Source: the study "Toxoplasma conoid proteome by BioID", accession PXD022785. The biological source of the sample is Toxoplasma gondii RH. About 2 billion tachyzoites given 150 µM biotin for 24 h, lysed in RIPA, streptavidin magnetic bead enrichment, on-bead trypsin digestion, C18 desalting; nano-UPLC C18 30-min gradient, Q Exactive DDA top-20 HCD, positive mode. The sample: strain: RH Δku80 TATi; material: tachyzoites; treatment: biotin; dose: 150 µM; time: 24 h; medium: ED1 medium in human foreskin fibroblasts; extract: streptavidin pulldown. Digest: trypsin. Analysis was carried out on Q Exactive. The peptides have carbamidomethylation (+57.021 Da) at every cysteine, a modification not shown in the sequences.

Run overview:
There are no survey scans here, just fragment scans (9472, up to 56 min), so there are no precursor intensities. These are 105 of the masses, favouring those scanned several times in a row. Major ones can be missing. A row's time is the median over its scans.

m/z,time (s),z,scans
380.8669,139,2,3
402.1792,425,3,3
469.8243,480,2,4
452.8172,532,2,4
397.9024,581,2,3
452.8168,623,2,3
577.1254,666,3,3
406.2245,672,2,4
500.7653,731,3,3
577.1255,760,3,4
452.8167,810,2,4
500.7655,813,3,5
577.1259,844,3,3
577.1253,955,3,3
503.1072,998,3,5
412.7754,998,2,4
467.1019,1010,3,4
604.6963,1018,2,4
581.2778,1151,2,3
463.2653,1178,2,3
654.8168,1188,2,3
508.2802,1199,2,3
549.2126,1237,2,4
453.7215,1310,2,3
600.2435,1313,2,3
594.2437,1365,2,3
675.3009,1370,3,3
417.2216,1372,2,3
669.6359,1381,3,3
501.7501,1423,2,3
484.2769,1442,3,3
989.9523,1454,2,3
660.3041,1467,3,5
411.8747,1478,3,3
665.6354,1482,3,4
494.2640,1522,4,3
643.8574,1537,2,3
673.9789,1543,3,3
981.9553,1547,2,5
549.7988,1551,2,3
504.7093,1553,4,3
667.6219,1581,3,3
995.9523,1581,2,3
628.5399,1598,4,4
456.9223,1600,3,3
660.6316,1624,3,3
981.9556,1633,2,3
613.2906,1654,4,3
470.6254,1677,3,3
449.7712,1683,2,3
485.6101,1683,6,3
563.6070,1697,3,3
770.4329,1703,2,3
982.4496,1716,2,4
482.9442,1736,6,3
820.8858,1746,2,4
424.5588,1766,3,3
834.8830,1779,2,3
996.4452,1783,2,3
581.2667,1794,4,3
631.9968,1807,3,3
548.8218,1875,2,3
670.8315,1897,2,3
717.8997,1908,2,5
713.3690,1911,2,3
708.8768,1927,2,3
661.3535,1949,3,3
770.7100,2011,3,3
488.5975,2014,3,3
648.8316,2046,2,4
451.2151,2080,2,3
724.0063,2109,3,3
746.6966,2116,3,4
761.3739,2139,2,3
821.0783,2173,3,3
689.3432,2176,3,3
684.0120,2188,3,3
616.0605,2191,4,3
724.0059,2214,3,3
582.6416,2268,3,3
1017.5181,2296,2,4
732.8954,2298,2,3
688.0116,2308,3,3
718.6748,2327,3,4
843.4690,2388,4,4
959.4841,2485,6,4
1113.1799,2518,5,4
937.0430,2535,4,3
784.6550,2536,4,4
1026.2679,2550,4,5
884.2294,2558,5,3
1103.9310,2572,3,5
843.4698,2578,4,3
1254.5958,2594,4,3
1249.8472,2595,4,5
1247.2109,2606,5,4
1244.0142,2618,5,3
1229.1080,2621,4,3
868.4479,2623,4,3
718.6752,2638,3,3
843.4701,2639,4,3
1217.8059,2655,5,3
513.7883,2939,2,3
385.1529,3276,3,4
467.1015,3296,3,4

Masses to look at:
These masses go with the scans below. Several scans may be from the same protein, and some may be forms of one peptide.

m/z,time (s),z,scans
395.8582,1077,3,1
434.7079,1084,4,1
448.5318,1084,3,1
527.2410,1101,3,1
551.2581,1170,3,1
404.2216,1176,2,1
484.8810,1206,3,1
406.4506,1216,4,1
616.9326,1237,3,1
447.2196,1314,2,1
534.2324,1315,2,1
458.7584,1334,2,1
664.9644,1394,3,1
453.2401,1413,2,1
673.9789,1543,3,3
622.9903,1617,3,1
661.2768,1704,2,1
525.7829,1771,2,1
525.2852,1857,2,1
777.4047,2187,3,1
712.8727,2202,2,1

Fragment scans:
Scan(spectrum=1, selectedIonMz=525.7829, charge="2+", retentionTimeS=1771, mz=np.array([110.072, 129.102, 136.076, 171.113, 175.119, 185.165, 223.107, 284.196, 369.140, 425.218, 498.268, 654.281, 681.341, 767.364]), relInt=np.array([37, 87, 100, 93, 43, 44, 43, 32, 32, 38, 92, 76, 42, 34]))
ID: VALLNDSYR, probability 0.99
From: 26S protease regulatory subunit 8, putative (BN1205_073480, B9PKJ6)
Fragment annotation:
- imm(Y), 136.076
- b2, 171.113
- y1, 175.119
- b3, 284.196
- y3, 425.218
- y5, 654.281
- y6, 767.364

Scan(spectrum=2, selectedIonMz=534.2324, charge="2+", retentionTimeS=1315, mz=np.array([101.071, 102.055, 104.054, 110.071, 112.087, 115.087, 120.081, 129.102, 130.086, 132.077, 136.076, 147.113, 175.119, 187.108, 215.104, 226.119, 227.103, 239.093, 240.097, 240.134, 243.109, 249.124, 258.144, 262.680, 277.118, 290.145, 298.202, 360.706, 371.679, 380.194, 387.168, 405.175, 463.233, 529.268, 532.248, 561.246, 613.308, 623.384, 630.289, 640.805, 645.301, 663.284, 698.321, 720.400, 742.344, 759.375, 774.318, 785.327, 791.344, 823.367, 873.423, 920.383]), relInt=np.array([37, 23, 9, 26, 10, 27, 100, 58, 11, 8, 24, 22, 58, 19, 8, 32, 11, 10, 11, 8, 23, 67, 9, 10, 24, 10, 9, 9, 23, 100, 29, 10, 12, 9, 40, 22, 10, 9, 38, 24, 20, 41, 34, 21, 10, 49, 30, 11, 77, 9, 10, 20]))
ID: FEQMNQDR, probability 0.99
From: Polyadenylate-binding protein (BN1205_065695, A0A125YFB9)
Fragment annotation:
- imm(Q), 101.071
- imm(E), 102.055
- imm(M), 104.054
- imm(R-NH3), 112.087
- imm(F), 120.081
- y1, 175.119
- a2, 249.124
- b2, 277.118
- y2, 290.145
- b3-H2O, 387.168
- b3, 405.175
- y4, 532.248
- y5, 663.284
- y6-NH3, 774.318
- y6, 791.344
- y7, 920.383

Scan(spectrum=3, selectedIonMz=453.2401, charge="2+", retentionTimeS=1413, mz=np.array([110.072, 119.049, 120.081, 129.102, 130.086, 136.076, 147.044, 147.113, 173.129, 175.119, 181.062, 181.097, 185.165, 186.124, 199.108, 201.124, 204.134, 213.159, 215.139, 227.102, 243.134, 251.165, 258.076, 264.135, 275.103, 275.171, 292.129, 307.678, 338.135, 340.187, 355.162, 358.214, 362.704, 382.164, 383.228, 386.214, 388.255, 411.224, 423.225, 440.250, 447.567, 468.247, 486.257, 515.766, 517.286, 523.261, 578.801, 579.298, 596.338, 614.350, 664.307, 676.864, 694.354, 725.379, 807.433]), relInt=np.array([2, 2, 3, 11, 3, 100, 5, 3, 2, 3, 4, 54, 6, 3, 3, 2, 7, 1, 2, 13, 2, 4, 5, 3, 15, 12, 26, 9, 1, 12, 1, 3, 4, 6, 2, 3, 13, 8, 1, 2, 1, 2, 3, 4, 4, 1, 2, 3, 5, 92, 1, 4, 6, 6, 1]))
ID: YQPELAGK, probability 0.99
From: Polyadenylate-binding protein (BN1205_065695, A0A125YFB9)
Fragment annotation:
- y1-H2O, 129.102
- y1-NH3, 130.086
- imm(Y), 136.076
- y1, 147.113
- y2-H2O, 186.124
- internal PE-CO, 199.108
- y2, 204.134
- internal EL-CO, 215.139
- internal PE, 227.102
- internal EL, 243.134
- a2, 264.135
- b2-NH3, 275.103
- y3, 275.171
- b2, 292.129
- y6^2+, 307.678
- internal PEL, 340.187
- internal QPE, 355.162
- y7-H2O^2+, 362.704
- y4, 388.255
- internal PELA, 411.224
- internal QPEL, 468.247
- y6-H2O, 596.338
- y6, 614.350
- y7-NH3, 725.379

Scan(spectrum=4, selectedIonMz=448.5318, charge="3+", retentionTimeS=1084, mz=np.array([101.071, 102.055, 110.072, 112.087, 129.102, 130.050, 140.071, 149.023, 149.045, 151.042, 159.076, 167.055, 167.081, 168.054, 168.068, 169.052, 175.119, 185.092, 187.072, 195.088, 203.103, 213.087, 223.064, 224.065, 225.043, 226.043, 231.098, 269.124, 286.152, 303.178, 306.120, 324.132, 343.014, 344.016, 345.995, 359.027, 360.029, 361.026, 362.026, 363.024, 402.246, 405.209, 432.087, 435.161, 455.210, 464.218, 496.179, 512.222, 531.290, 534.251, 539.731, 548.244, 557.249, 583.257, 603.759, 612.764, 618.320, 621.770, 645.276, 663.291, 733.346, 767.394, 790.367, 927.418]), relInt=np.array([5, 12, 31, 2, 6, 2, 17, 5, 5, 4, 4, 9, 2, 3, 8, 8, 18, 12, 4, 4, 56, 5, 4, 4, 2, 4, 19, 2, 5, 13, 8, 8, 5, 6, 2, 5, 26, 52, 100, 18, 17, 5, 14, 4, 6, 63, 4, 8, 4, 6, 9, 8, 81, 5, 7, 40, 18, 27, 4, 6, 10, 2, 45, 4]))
ID: TEGEHGDSEVQR, probability 0.99
From: 26S protease regulatory subunit 8, putative (BN1205_073480, B9PKJ6)
Fragment annotation:
- imm(Q), 101.071
- imm(E), 102.055
- imm(H), 110.072
- imm(R-NH3), 112.087
- internal EG-CO, 159.076
- y1, 175.119
- internal EG, 187.072
- internal HG, 195.088
- a2, 203.103
- b2-H2O, 213.087
- b2, 231.098
- y2-NH3, 286.152
- y2, 303.178
- internal GEH-H2O, 306.120
- internal GEH, 324.132
- y3, 402.246
- y8-H2O^2+, 455.210
- y8^2+, 464.218
- y4, 531.290
- y10-H2O^2+, 548.244
- y10^2+, 557.249
- y11-H2O^2+, 612.764
- y5, 618.320
- y11^2+, 621.770
- y6, 733.346
- y7, 790.367

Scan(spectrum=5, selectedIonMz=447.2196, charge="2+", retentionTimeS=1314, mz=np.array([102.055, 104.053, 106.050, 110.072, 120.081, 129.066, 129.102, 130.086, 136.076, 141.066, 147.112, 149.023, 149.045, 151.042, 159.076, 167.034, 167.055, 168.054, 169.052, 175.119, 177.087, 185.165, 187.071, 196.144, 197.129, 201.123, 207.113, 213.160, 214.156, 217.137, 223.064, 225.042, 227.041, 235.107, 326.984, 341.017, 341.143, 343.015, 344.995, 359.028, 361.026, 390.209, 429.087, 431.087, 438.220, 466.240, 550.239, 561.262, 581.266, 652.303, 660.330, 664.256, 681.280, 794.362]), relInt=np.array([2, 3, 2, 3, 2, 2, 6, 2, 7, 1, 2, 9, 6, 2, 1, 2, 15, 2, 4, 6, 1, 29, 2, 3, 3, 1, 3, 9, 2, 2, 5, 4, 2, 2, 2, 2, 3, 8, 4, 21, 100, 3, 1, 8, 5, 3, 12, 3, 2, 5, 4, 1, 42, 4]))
ID: VIMCTNR, probability 0.98
From: 26S protease regulatory subunit 8, putative (BN1205_073480, B9PKJ6)
Fragment annotation:
- imm(M), 104.053
- y1, 175.119
- a2, 185.165
- b2, 213.160
- y5^2+, 341.143
- y3, 390.209
- y4, 550.239
- y5-NH3, 664.256
- y5, 681.280
- y6, 794.362

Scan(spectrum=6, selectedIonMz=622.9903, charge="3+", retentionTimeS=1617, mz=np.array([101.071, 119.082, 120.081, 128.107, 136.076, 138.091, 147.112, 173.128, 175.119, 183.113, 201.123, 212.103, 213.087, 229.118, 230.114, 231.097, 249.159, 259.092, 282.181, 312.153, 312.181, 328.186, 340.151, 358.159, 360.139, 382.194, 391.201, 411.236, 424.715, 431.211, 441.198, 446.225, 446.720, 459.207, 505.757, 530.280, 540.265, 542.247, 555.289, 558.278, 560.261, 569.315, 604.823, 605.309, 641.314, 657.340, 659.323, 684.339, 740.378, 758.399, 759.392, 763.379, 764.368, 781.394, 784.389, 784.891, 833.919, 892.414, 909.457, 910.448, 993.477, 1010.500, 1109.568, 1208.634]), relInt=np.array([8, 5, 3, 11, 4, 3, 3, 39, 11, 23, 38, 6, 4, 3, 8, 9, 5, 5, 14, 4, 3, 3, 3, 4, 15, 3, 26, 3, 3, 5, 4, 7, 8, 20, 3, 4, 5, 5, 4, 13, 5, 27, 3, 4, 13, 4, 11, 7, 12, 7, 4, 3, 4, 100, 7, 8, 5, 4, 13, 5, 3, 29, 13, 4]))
ID: VTVTEEVVTQPDGTVHR, probability 0.99
From: DnaJ domain-containing protein (BN1205_097460, A0A125YKL8)
Fragment annotation:
- imm(Q), 101.071
- a2, 173.128
- y1, 175.119
- b2-H2O, 183.113
- b2, 201.123
- internal TQ-H2O, 212.103
- internal PD, 213.087
- internal EV, 229.118
- internal TQ, 230.114
- internal TE, 231.097
- internal EE, 259.092
- b3-H2O, 282.181
- y2, 312.181
- internal EVV, 328.186
- internal EEV-H2O, 340.151
- internal EEV, 358.159
- internal TEE, 360.139
- y7-H2O^2+, 382.194
- y7^2+, 391.201
- internal TVTE, 431.211
- y8-H2O^2+, 446.225
- y8-NH3^2+, 446.720
- internal VTEE, 459.207
- y9^2+, 505.757
- b5, 530.280
- y10^2+, 555.289
- y5, 569.315
- y11^2+, 604.823
- b6-H2O, 641.314
- b6, 659.323
- y6, 684.339
- b7-H2O, 740.378
- b7, 758.399
- y7-H2O, 763.379
- y7-NH3, 764.368
- y7, 781.394
- y14^2+, 784.389
- y14^2+ 13C, 784.891
- y15^2+, 833.919
- y8-NH3, 892.414
- y8, 909.457
- y9-NH3, 993.477
- y9, 1010.500
- y10, 1109.568
- y11, 1208.634

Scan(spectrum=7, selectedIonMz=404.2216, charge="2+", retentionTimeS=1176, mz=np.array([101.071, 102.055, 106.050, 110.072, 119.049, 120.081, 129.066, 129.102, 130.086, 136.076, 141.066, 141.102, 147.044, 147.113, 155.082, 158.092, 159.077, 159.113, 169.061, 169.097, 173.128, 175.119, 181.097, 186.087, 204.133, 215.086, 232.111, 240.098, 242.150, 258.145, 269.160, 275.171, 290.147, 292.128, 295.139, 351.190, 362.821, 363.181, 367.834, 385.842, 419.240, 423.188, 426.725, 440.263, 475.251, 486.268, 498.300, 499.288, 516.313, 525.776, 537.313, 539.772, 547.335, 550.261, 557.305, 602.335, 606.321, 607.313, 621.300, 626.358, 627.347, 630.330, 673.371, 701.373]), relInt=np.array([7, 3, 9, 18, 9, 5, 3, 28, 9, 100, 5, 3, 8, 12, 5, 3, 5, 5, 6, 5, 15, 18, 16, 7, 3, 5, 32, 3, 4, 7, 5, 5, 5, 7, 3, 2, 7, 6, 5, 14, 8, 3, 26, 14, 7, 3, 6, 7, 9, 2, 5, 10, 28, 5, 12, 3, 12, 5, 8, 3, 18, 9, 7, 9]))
ID: none found

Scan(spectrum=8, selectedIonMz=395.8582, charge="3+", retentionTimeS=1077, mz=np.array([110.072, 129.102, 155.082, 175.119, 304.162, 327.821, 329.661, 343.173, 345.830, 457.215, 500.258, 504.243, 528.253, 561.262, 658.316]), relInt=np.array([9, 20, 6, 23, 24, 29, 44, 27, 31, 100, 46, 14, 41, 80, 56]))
ID: RADNAPGAEER, probability 0.99
From: Putative transporter (BN1205_090480, B6KFG9)
Fragment annotation:
- internal PG, 155.082
- y1, 175.119
- y2, 304.162
- y6^2+, 329.661
- b3, 343.173
- b4, 457.215
- a5, 500.258
- y4, 504.243
- b5, 528.253
- y5, 561.262
- y6, 658.316

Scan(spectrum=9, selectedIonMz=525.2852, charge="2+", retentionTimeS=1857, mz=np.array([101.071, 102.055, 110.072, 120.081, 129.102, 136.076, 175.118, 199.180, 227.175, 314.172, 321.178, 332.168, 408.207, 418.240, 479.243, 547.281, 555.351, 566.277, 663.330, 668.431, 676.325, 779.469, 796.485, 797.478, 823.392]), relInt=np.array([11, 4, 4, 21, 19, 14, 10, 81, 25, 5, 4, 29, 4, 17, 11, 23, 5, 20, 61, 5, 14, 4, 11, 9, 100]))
ID: LIFEESGVR, probability 0.99
From: ATP-dependent protease ATP-binding subunit,putative (BN1205_008690, V4ZB93)
Fragment annotation:
- imm(E), 102.055
- imm(F), 120.081
- y1, 175.118
- a2, 199.180
- b2, 227.175
- y4, 418.240
- y5, 547.281
- y6, 676.325
- y7, 823.392
Another precursor seems to contribute: LKAELLQLPSASSSK [z=3] - y3 321.178, y4 408.207, y5 479.243, b5 555.351, y6 566.277, y7 663.330, b6 668.431, b7 796.485

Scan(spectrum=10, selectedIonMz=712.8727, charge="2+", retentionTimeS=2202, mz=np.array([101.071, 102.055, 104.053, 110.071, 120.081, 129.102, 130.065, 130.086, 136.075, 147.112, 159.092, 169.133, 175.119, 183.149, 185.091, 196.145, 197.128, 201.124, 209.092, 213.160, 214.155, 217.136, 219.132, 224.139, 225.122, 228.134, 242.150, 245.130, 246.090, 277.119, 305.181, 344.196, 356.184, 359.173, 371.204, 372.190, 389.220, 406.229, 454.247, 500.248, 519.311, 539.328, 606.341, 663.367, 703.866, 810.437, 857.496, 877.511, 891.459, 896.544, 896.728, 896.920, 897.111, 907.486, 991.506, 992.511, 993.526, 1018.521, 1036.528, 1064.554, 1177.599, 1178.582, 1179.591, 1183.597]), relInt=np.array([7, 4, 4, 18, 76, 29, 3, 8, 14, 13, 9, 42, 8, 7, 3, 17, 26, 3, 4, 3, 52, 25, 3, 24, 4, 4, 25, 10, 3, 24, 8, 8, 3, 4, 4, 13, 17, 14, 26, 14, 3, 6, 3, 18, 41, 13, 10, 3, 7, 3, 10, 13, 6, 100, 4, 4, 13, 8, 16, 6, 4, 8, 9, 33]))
ID: QLFEPFGSITSAK, probability 0.99
From: Polyadenylate-binding protein (BN1205_065695, A0A125YFB9)
Fragment annotation:
- a1, 101.071
- imm(E), 102.055
- imm(F), 120.081
- y1-H2O, 129.102
- y1-NH3, 130.086
- y1, 147.112
- y2-NH3, 201.124
- a2, 214.155
- b2-H2O, 224.139
- b2-NH3, 225.122
- b2, 242.150
- internal PF, 245.130
- internal FE, 277.119
- y3, 305.181
- b3-H2O, 371.204
- b3-NH3, 372.190
- b3, 389.220
- y4, 406.229
- y9^2+, 454.247
- b4-H2O, 500.248
- y5, 519.311
- y6, 606.341
- y7, 663.367
- prec-H2O^2+, 703.866
- y8, 810.437
- y9, 907.486
- y10-H2O, 1018.521
- y10, 1036.528
- y11, 1183.597

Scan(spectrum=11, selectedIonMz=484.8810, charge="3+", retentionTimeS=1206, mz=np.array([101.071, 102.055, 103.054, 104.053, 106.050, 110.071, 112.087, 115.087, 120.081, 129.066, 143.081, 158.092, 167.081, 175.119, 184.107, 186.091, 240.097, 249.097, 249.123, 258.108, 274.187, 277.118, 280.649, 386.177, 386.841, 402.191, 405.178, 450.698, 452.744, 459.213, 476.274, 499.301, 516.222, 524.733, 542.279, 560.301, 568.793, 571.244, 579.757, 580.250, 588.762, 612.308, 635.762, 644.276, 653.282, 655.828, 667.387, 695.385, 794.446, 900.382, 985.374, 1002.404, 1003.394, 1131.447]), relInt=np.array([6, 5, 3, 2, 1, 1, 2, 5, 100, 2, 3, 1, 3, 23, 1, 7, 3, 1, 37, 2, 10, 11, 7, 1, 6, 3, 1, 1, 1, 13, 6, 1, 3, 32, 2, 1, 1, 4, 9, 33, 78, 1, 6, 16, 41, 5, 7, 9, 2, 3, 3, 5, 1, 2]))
Compared with scan 2, the neutral mass is about 385.17 Da heavier. Recurring here: scan 2's b2, b3 and y1.
ID: FEQMNQDRNDR, probability 0.99
From: Polyadenylate-binding protein (BN1205_065695, A0A125YFB9)
Fragment annotation:
- imm(Q), 101.071
- imm(E), 102.055
- imm(M), 104.053
- imm(R-NH3), 112.087
- imm(F), 120.081
- y1-NH3, 158.092
- y1, 175.119
- internal EQ-H2O, 240.097
- a2, 249.123
- internal EQ, 258.108
- b2, 277.118
- y4^2+, 280.649
- y3-H2O, 386.177
- y6^2+, 402.191
- b3, 405.178
- y7-NH3^2+, 450.698
- y7^2+, 459.213
- b8-H2O^2+, 516.222
- y8^2+, 524.733
- y4-H2O, 542.279
- y9-H2O^2+, 579.757
- y9-NH3^2+, 580.250
- y9^2+, 588.762
- y10-H2O^2+, 644.276
- y10^2+, 653.282

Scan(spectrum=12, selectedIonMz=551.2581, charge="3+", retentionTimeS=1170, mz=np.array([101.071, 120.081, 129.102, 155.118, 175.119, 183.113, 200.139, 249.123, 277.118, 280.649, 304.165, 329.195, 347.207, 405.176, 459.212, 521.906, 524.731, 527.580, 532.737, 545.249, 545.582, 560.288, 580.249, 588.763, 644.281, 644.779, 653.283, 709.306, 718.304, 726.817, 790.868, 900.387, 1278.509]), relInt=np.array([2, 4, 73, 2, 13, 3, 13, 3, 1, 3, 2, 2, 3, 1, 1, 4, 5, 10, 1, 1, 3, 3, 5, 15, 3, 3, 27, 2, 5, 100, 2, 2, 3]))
Relative to scan 11, the neutral mass is about 199.13 Da heavier. The peaks in common include scan 11's y1, y4^2+, y7^2+, y8^2+, y9^2+ and y10^2+.
ID: AKFEQMNQDRNDR, probability 0.99
From: Polyadenylate-binding protein (BN1205_065695, A0A125YFB9)
Fragment annotation:
- imm(Q), 101.071
- imm(F), 120.081
- y1, 175.119
- b2-NH3, 183.113
- b2, 200.139
- internal FE-CO, 249.123
- internal FE, 277.118
- y4^2+, 280.649
- b3-H2O, 329.195
- b3, 347.207
- internal FEQ, 405.176
- y7^2+, 459.212
- y8^2+, 524.731
- y12^3+, 527.580
- prec-H2O^3+, 545.249
- prec-NH3^3+, 545.582
- y4, 560.288
- y9-NH3^2+, 580.249
- y9^2+, 588.763
- y10-H2O^2+, 644.281
- y10-H2O^2+ 13C, 644.779
- y10^2+, 653.283
- y11-NH3^2+, 718.304
- y11^2+, 726.817
- y12^2+, 790.868
- y7-NH3, 900.387

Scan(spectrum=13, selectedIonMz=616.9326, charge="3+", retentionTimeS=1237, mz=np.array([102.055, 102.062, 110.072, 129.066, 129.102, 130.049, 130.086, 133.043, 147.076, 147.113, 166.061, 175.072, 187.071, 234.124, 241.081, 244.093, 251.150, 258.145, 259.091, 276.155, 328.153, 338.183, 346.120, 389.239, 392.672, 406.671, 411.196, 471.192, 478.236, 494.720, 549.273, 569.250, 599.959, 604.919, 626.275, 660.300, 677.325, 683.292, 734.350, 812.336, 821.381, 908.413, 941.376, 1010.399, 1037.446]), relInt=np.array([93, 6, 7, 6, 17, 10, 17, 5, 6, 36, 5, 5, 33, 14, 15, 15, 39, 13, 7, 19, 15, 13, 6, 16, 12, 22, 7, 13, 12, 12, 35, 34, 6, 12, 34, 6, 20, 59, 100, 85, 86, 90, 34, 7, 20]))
ID: LHSCAGGEESSGQCLEK, probability 0.99
From: Putative transporter (BN1205_090480, B6KFG9)
Fragment annotation:
- imm(E), 102.055
- imm(H), 110.072
- internal AG, 129.066
- y1-H2O, 129.102
- y1-NH3, 130.086
- imm(C(cam)), 133.043
- internal SS-CO, 147.076
- y1, 147.113
- internal SS, 175.072
- internal GE, 187.071
- internal EE-H2O, 241.081
- internal GGE, 244.093
- b2, 251.150
- y2-H2O, 258.145
- internal EE, 259.091
- y2, 276.155
- b3, 338.183
- internal GQC, 346.120
- y3, 389.239
- b8^2+, 406.671
- y7^2+, 411.196
- b9^2+, 471.192
- y4, 549.273
- b5, 569.250
- b6, 626.275
- y5-NH3, 660.300
- y5, 677.325
- b7, 683.292
- y6, 734.350
- b8, 812.336
- y7, 821.381
- y8, 908.413
- b9, 941.376
- b10-H2O, 1010.399
- y9, 1037.446

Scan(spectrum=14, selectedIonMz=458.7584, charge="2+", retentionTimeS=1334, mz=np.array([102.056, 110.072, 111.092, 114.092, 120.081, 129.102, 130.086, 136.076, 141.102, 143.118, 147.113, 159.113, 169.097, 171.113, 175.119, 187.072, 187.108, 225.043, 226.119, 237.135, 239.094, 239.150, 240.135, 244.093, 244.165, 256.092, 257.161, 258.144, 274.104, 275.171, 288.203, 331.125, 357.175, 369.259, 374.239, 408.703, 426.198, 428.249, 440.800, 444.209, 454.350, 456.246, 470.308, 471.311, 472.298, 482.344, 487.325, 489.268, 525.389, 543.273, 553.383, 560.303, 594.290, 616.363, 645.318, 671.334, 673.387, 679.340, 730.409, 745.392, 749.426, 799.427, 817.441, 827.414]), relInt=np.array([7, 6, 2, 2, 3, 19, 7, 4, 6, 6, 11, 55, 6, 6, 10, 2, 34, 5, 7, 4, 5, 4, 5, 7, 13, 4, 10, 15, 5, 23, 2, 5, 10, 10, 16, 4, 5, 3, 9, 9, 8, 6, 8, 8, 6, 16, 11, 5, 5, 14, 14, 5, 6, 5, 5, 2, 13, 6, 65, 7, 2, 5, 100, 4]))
ID: VSGGELVQK, probability 0.99
From: 26S protease regulatory subunit 8, putative (BN1205_073480, B9PKJ6)
Fragment annotation:
- imm(E), 102.056
- y1-H2O, 129.102
- y1-NH3, 130.086
- y1, 147.113
- a2, 159.113
- b2-H2O, 169.097
- internal GE, 187.072
- b2, 187.108
- b3-H2O, 226.119
- internal GGE, 244.093
- y4^2+, 244.165
- y2-H2O, 257.161
- y2-NH3, 258.144
- y2, 275.171
- internal SGGE, 331.125
- internal GGEL, 357.175
- y3, 374.239
- y4, 487.325
- b6, 543.273
- y5, 616.363
- y6, 673.387
- y7, 730.409
- y8-H2O, 799.427
- y8, 817.441

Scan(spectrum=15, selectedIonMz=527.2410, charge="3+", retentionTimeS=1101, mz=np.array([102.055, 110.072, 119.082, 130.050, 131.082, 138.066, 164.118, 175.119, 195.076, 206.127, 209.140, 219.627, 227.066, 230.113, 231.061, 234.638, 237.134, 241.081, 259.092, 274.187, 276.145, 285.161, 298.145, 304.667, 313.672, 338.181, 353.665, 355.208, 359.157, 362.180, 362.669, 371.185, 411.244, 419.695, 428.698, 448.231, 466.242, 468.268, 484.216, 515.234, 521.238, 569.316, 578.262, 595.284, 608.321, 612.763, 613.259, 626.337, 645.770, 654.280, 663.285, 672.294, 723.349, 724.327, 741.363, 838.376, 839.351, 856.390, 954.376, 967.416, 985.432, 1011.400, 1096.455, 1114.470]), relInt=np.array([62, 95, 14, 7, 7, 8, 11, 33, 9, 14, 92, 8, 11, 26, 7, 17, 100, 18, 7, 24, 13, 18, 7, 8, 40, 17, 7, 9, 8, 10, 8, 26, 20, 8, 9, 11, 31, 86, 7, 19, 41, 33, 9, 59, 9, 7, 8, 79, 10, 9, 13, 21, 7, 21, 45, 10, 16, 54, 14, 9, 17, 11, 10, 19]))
ID: HVTQEEDDGTGHVR, probability 0.99
From: DnaJ domain-containing protein (BN1205_097460, A0A125YKL8)
Fragment annotation:
- imm(E), 102.055
- imm(H), 110.072
- y1, 175.119
- y3^2+, 206.127
- a2, 209.140
- internal TQ, 230.113
- internal DD, 231.061
- y4^2+, 234.638
- b2, 237.134
- internal EE-H2O, 241.081
- internal EE, 259.092
- y2, 274.187
- y5^2+, 285.161
- b5^2+, 298.145
- y6-H2O^2+, 304.667
- y6^2+, 313.672
- b3, 338.181
- b6-H2O^2+, 353.665
- internal TQE, 359.157
- y7-H2O^2+, 362.180
- b6^2+, 362.669
- y7^2+, 371.185
- y3, 411.244
- y8-H2O^2+, 419.695
- y8^2+, 428.698
- b4-H2O, 448.231
- b4, 466.242
- y4, 468.268
- y9-H2O^2+, 484.216
- prec-H2O^3+, 521.238
- y5, 569.316
- b5-NH3, 578.262
- b5, 595.284
- y6-H2O, 608.321
- y11-H2O^2+, 612.763
- y11-NH3^2+, 613.259
- y6, 626.337
- y12-H2O^2+, 663.285
- y12^2+, 672.294
- y7-H2O, 723.349
- b6, 724.327
- y7, 741.363
- y8-H2O, 838.376
- b7, 839.351
- y8, 856.390
- b8, 954.376
- y9-H2O, 967.416
- y9, 985.432
- b9, 1011.400
- y10-H2O, 1096.455
- y10, 1114.470

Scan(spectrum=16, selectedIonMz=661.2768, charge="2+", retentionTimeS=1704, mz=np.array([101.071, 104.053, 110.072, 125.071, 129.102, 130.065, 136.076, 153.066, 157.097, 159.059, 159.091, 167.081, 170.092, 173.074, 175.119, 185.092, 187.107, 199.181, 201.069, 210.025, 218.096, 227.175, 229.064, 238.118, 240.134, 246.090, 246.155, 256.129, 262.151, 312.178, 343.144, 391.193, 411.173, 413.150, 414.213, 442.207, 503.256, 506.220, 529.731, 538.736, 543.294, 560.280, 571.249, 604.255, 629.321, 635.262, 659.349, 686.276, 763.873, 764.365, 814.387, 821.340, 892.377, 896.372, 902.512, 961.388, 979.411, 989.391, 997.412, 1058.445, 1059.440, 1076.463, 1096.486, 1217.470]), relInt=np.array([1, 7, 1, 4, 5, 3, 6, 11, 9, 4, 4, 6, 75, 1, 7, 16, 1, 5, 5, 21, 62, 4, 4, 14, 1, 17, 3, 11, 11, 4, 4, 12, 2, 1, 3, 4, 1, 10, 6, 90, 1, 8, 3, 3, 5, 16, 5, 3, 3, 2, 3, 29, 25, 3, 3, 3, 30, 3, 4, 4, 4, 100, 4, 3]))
ID: NMPSAWEDESR, probability 0.99
From: Polyadenylate-binding protein (BN1205_065695, A0A125YFB9)
Fragment annotation:
- imm(M), 104.053
- internal PS-CO, 157.097
- imm(W), 159.091
- internal PS-H2O, 167.081
- y1, 175.119
- internal PS, 185.092
- a2, 218.096
- b2-NH3, 229.064
- internal PSA-H2O, 238.118
- b2, 246.090
- internal PSA, 256.129
- y2, 262.151
- b3, 343.144
- y3, 391.193
- y6^2+, 411.173
- b4-NH3, 413.150
- internal PSAW, 442.207
- y4, 506.220
- y9-H2O^2+, 529.731
- y9^2+, 538.736
- internal PSAWE, 571.249
- y10^2+, 604.255
- y5, 635.262
- internal PSAWED, 686.276
- y6, 821.340
- y7, 892.377
- y8, 979.411
- y9-H2O, 1058.445
- y9-NH3, 1059.440
- y9, 1076.463

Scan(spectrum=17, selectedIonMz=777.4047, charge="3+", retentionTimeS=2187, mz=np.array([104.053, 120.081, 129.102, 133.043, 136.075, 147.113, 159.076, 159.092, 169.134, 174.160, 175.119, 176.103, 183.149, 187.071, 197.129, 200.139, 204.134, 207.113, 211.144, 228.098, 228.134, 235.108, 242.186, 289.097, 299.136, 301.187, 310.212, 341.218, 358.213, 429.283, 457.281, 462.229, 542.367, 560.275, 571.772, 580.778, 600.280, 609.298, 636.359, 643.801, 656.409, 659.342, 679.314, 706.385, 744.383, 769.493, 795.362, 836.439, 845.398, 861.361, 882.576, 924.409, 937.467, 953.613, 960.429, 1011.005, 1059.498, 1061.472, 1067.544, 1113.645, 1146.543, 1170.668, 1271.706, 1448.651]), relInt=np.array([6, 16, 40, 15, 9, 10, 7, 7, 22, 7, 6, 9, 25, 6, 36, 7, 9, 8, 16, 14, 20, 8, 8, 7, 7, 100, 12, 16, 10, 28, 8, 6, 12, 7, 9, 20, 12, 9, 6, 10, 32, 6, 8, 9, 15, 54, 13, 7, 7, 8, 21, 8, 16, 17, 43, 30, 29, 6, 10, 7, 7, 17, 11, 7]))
ID: VPIFSDGEDVTGCAILNLKPGK, probability 0.95
From: Vacuolar protein sorting-associated protein 26 (TGVEG_263500, V4Z8Z4)
Fragment annotation:
- imm(F), 120.081
- y1-H2O, 129.102
- imm(C(cam)), 133.043
- y1, 147.113
- internal TG, 159.076
- a2, 169.134
- internal PI-CO, 183.149
- internal GE, 187.071
- b2, 197.129
- internal LN-CO, 200.139
- y2, 204.134
- internal FS-CO, 207.113
- internal PI, 211.144
- internal LN, 228.134
- internal FS, 235.108
- internal LK, 242.186
- internal GCA, 289.097
- y3, 301.187
- b3, 310.212
- internal ILN, 341.218
- internal PIF, 358.213
- y4, 429.283
- b4, 457.281
- y5, 542.367
- internal PIFSD, 560.275
- y12^2+, 636.359
- y6, 656.409
- b6, 659.342
- y21^3+, 744.383
- y7, 769.493
- y16^2+, 836.439
- b8, 845.398
- y8, 882.576
- y18^2+, 937.467
- y9, 953.613
- b9, 960.429
- y19^2+, 1011.005
- b10, 1059.498
- y20^2+, 1067.544
- y10, 1113.645
- y11, 1170.668
- y12, 1271.706

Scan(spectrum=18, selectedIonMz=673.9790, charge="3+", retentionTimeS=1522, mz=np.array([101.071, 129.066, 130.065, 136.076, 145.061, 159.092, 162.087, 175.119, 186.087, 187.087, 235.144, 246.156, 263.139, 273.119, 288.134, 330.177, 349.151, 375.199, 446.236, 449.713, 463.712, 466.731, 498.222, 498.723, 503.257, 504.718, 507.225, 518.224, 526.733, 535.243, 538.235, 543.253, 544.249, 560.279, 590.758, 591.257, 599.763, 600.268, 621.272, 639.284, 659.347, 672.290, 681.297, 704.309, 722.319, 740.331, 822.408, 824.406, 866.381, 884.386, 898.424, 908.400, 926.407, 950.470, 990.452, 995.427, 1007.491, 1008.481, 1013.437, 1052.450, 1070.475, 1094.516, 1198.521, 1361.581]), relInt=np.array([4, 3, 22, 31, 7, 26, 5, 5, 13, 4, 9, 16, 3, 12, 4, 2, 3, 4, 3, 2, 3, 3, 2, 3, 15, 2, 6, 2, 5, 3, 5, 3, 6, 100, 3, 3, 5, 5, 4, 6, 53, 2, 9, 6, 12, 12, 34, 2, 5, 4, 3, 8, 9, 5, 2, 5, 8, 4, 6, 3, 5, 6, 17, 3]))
ID: unassigned

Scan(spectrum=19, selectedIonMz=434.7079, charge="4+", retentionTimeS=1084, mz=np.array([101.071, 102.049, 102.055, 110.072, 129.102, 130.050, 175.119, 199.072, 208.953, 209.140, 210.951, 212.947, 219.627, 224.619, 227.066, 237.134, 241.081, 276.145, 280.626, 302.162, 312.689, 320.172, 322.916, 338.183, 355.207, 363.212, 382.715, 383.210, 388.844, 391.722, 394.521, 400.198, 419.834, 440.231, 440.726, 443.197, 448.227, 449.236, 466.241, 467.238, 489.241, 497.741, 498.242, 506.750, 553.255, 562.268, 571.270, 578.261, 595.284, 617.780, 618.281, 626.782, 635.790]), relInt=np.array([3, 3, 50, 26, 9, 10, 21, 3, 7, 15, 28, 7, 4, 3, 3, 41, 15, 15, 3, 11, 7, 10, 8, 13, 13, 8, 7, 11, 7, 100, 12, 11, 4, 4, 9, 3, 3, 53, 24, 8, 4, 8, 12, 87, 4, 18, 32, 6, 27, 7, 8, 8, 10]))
Compared with scan 15, the neutral mass is about 156.10 Da heavier. Recurring here: scan 15's b2, b3, b4, b5 and y1. Moved by the same mass, divided by the ion's charge: that scan's y4^2+ to 312.689 (y5^2+ here), y5^2+ to 363.212 (y6^2+ here), y6^2+ to 391.722 (y7^2+ here), y7^2+ to 449.236 (y8^2+ here), y8^2+ to 506.750 (y9^2+ here).
ID: HVTQEEDDGTGHVRR, probability 0.99
From: DnaJ domain-containing protein (BN1205_097460, A0A125YKL8)
Fragment annotation:
- imm(Q), 101.071
- imm(E), 102.055
- imm(H), 110.072
- y1, 175.119
- a2, 209.140
- b4-H2O^2+, 224.619
- b2, 237.134
- y5^2+, 312.689
- b3-H2O, 320.172
- b3, 338.183
- y6^2+, 363.212
- y7-H2O^2+, 382.715
- y7-NH3^2+, 383.210
- y7^2+, 391.722
- y8-H2O^2+, 440.231
- y8-NH3^2+, 440.726
- b4-H2O, 448.227
- y8^2+, 449.236
- b4, 466.241
- y9-H2O^2+, 497.741
- y9^2+, 506.750
- y10-H2O^2+, 562.268
- y10^2+, 571.270
- b5-NH3, 578.261
- b5, 595.284
- y11-H2O^2+, 626.782
- y11^2+, 635.790

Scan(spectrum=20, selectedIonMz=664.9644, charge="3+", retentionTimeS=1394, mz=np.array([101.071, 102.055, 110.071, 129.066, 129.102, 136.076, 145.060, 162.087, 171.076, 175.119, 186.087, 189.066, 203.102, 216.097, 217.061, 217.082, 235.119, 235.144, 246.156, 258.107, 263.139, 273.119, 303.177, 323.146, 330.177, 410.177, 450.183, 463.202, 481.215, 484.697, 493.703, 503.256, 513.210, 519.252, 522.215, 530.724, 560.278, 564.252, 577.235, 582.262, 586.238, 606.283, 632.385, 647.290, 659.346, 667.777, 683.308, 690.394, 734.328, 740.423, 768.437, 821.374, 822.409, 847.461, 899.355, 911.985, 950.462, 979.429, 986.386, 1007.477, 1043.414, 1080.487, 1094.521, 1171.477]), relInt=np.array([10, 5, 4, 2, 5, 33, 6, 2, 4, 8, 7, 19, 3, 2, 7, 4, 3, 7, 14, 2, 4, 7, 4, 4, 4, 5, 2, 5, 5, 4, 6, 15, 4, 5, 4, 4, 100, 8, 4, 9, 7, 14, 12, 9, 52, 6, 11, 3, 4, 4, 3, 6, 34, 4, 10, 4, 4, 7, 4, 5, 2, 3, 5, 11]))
ID: unidentified
Some peaks fit a peptide that may have been co-isolated: LGKPHVPPAKPADAVGASEQSTTTGTSQSSEAGR [z=5] - y1 175.119, y3 303.177, y5 519.252, y6 606.283, b6 632.385, y8 821.374, y11 1080.487

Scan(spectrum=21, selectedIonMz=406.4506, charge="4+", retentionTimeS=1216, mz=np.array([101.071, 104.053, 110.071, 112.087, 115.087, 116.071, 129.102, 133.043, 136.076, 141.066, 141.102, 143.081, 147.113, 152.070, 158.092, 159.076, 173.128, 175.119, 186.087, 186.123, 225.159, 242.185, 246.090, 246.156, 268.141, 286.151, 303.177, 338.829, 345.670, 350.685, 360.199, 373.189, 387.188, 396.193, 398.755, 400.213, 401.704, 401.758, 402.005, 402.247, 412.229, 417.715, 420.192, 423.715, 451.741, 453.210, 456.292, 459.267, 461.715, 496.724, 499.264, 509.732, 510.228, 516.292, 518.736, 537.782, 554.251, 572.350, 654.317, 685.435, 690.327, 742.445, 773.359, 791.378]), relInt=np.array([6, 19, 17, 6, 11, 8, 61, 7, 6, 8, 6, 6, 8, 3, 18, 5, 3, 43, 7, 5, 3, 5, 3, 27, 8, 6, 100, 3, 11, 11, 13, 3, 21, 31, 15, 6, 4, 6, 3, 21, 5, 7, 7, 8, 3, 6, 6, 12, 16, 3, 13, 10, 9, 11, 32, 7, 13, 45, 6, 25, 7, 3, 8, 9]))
ID: TSHHLNTMNANVGAR, probability 0.99
From: ATP-dependent protease ATP-binding subunit,putative (BN1205_008690, V4ZB93)
Fragment annotation:
- imm(M), 104.053
- imm(H), 110.071
- imm(R-NH3), 112.087
- y1-NH3, 158.092
- y1, 175.119
- internal NA, 186.087
- internal MN, 246.090
- y2, 246.156
- y3-NH3, 286.151
- y3, 303.177
- b6^2+, 345.670
- b7-H2O^2+, 387.188
- b7^2+, 396.193
- y4, 402.247
- b8^2+, 461.715
- y5-NH3, 499.264
- b9-H2O^2+, 509.732
- b9-NH3^2+, 510.228
- y5, 516.292
- b9^2+, 518.736
- b10^2+, 554.251
- b6, 690.327
- b7-H2O, 773.359
- b7, 791.378
Another precursor seems to contribute: KLLVANR [z=2] - b2 242.185, y3 360.199, y4 459.267, y5 572.350, y6 685.435

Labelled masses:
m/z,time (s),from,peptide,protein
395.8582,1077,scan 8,RADNAPGAEER,Putative transporter (B6KFG9)
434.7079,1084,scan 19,HVTQEEDDGTGHVRR,DnaJ domain-containing protein (A0A125YKL8)
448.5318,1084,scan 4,TEGEHGDSEVQR,"26S protease regulatory subunit 8, putative (B9PKJ6)"
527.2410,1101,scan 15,HVTQEEDDGTGHVR,DnaJ domain-containing protein (A0A125YKL8)
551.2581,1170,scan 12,AKFEQMNQDRNDR,Polyadenylate-binding protein (A0A125YFB9)
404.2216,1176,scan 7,not assigned,-
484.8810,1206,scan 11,FEQMNQDRNDR,Polyadenylate-binding protein (A0A125YFB9)
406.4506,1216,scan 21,TSHHLNTMNANVGAR,"ATP-dependent protease ATP-binding subunit,putative (V4ZB93)"
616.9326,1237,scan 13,LHSCAGGEESSGQCLEK,Putative transporter (B6KFG9)
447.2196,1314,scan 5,VIMCTNR,"26S protease regulatory subunit 8, putative (B9PKJ6)"
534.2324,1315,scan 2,FEQMNQDR,Polyadenylate-binding protein (A0A125YFB9)
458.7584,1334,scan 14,VSGGELVQK,"26S protease regulatory subunit 8, putative (B9PKJ6)"
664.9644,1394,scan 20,not assigned,-
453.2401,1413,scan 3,YQPELAGK,Polyadenylate-binding protein (A0A125YFB9)
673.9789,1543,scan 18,not assigned,-
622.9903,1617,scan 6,VTVTEEVVTQPDGTVHR,DnaJ domain-containing protein (A0A125YKL8)
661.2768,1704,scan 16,NMPSAWEDESR,Polyadenylate-binding protein (A0A125YFB9)
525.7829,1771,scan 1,VALLNDSYR,"26S protease regulatory subunit 8, putative (B9PKJ6)"
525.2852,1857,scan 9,LIFEESGVR,"ATP-dependent protease ATP-binding subunit,putative (V4ZB93)"
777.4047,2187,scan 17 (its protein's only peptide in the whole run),VPIFSDGEDVTGCAILNLKPGK,Vacuolar protein sorting-associated protein 26 (V4Z8Z4) (rests on one peptide)
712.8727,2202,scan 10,QLFEPFGSITSAK,Polyadenylate-binding protein (A0A125YFB9)

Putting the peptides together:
- Scans 1, 4, 5 and 14: 4 peptides of 26S protease regulatory subunit 8, putative (BN1205_073480, B9PKJ6). These scans cover residues 118-126, 218-226, 263-274 and 294-300 of its 409 residues.
- Scans 2, 3, 10, 11, 12 and 16: 6 peptides of Polyadenylate-binding protein (BN1205_065695, A0A125YFB9). These scans cover residues 267-277, 373-385, 407-419 and 724-731 of its 769 residues.
- Scans 6, 15 and 19: 3 peptides of DnaJ domain-containing protein (BN1205_097460, A0A125YKL8). These scans cover residues 244-275 of its 293 residues.
- Scans 8 and 13: 2 peptides of Putative transporter (BN1205_090480, B6KFG9). These scans cover residues 15-31 and 533-543 of its 566 residues.
- Scans 9 and 21: 2 peptides of ATP-dependent protease ATP-binding subunit,putative (BN1205_008690, V4ZB93). These scans cover residues 595-603 and 608-622 of its 672 residues.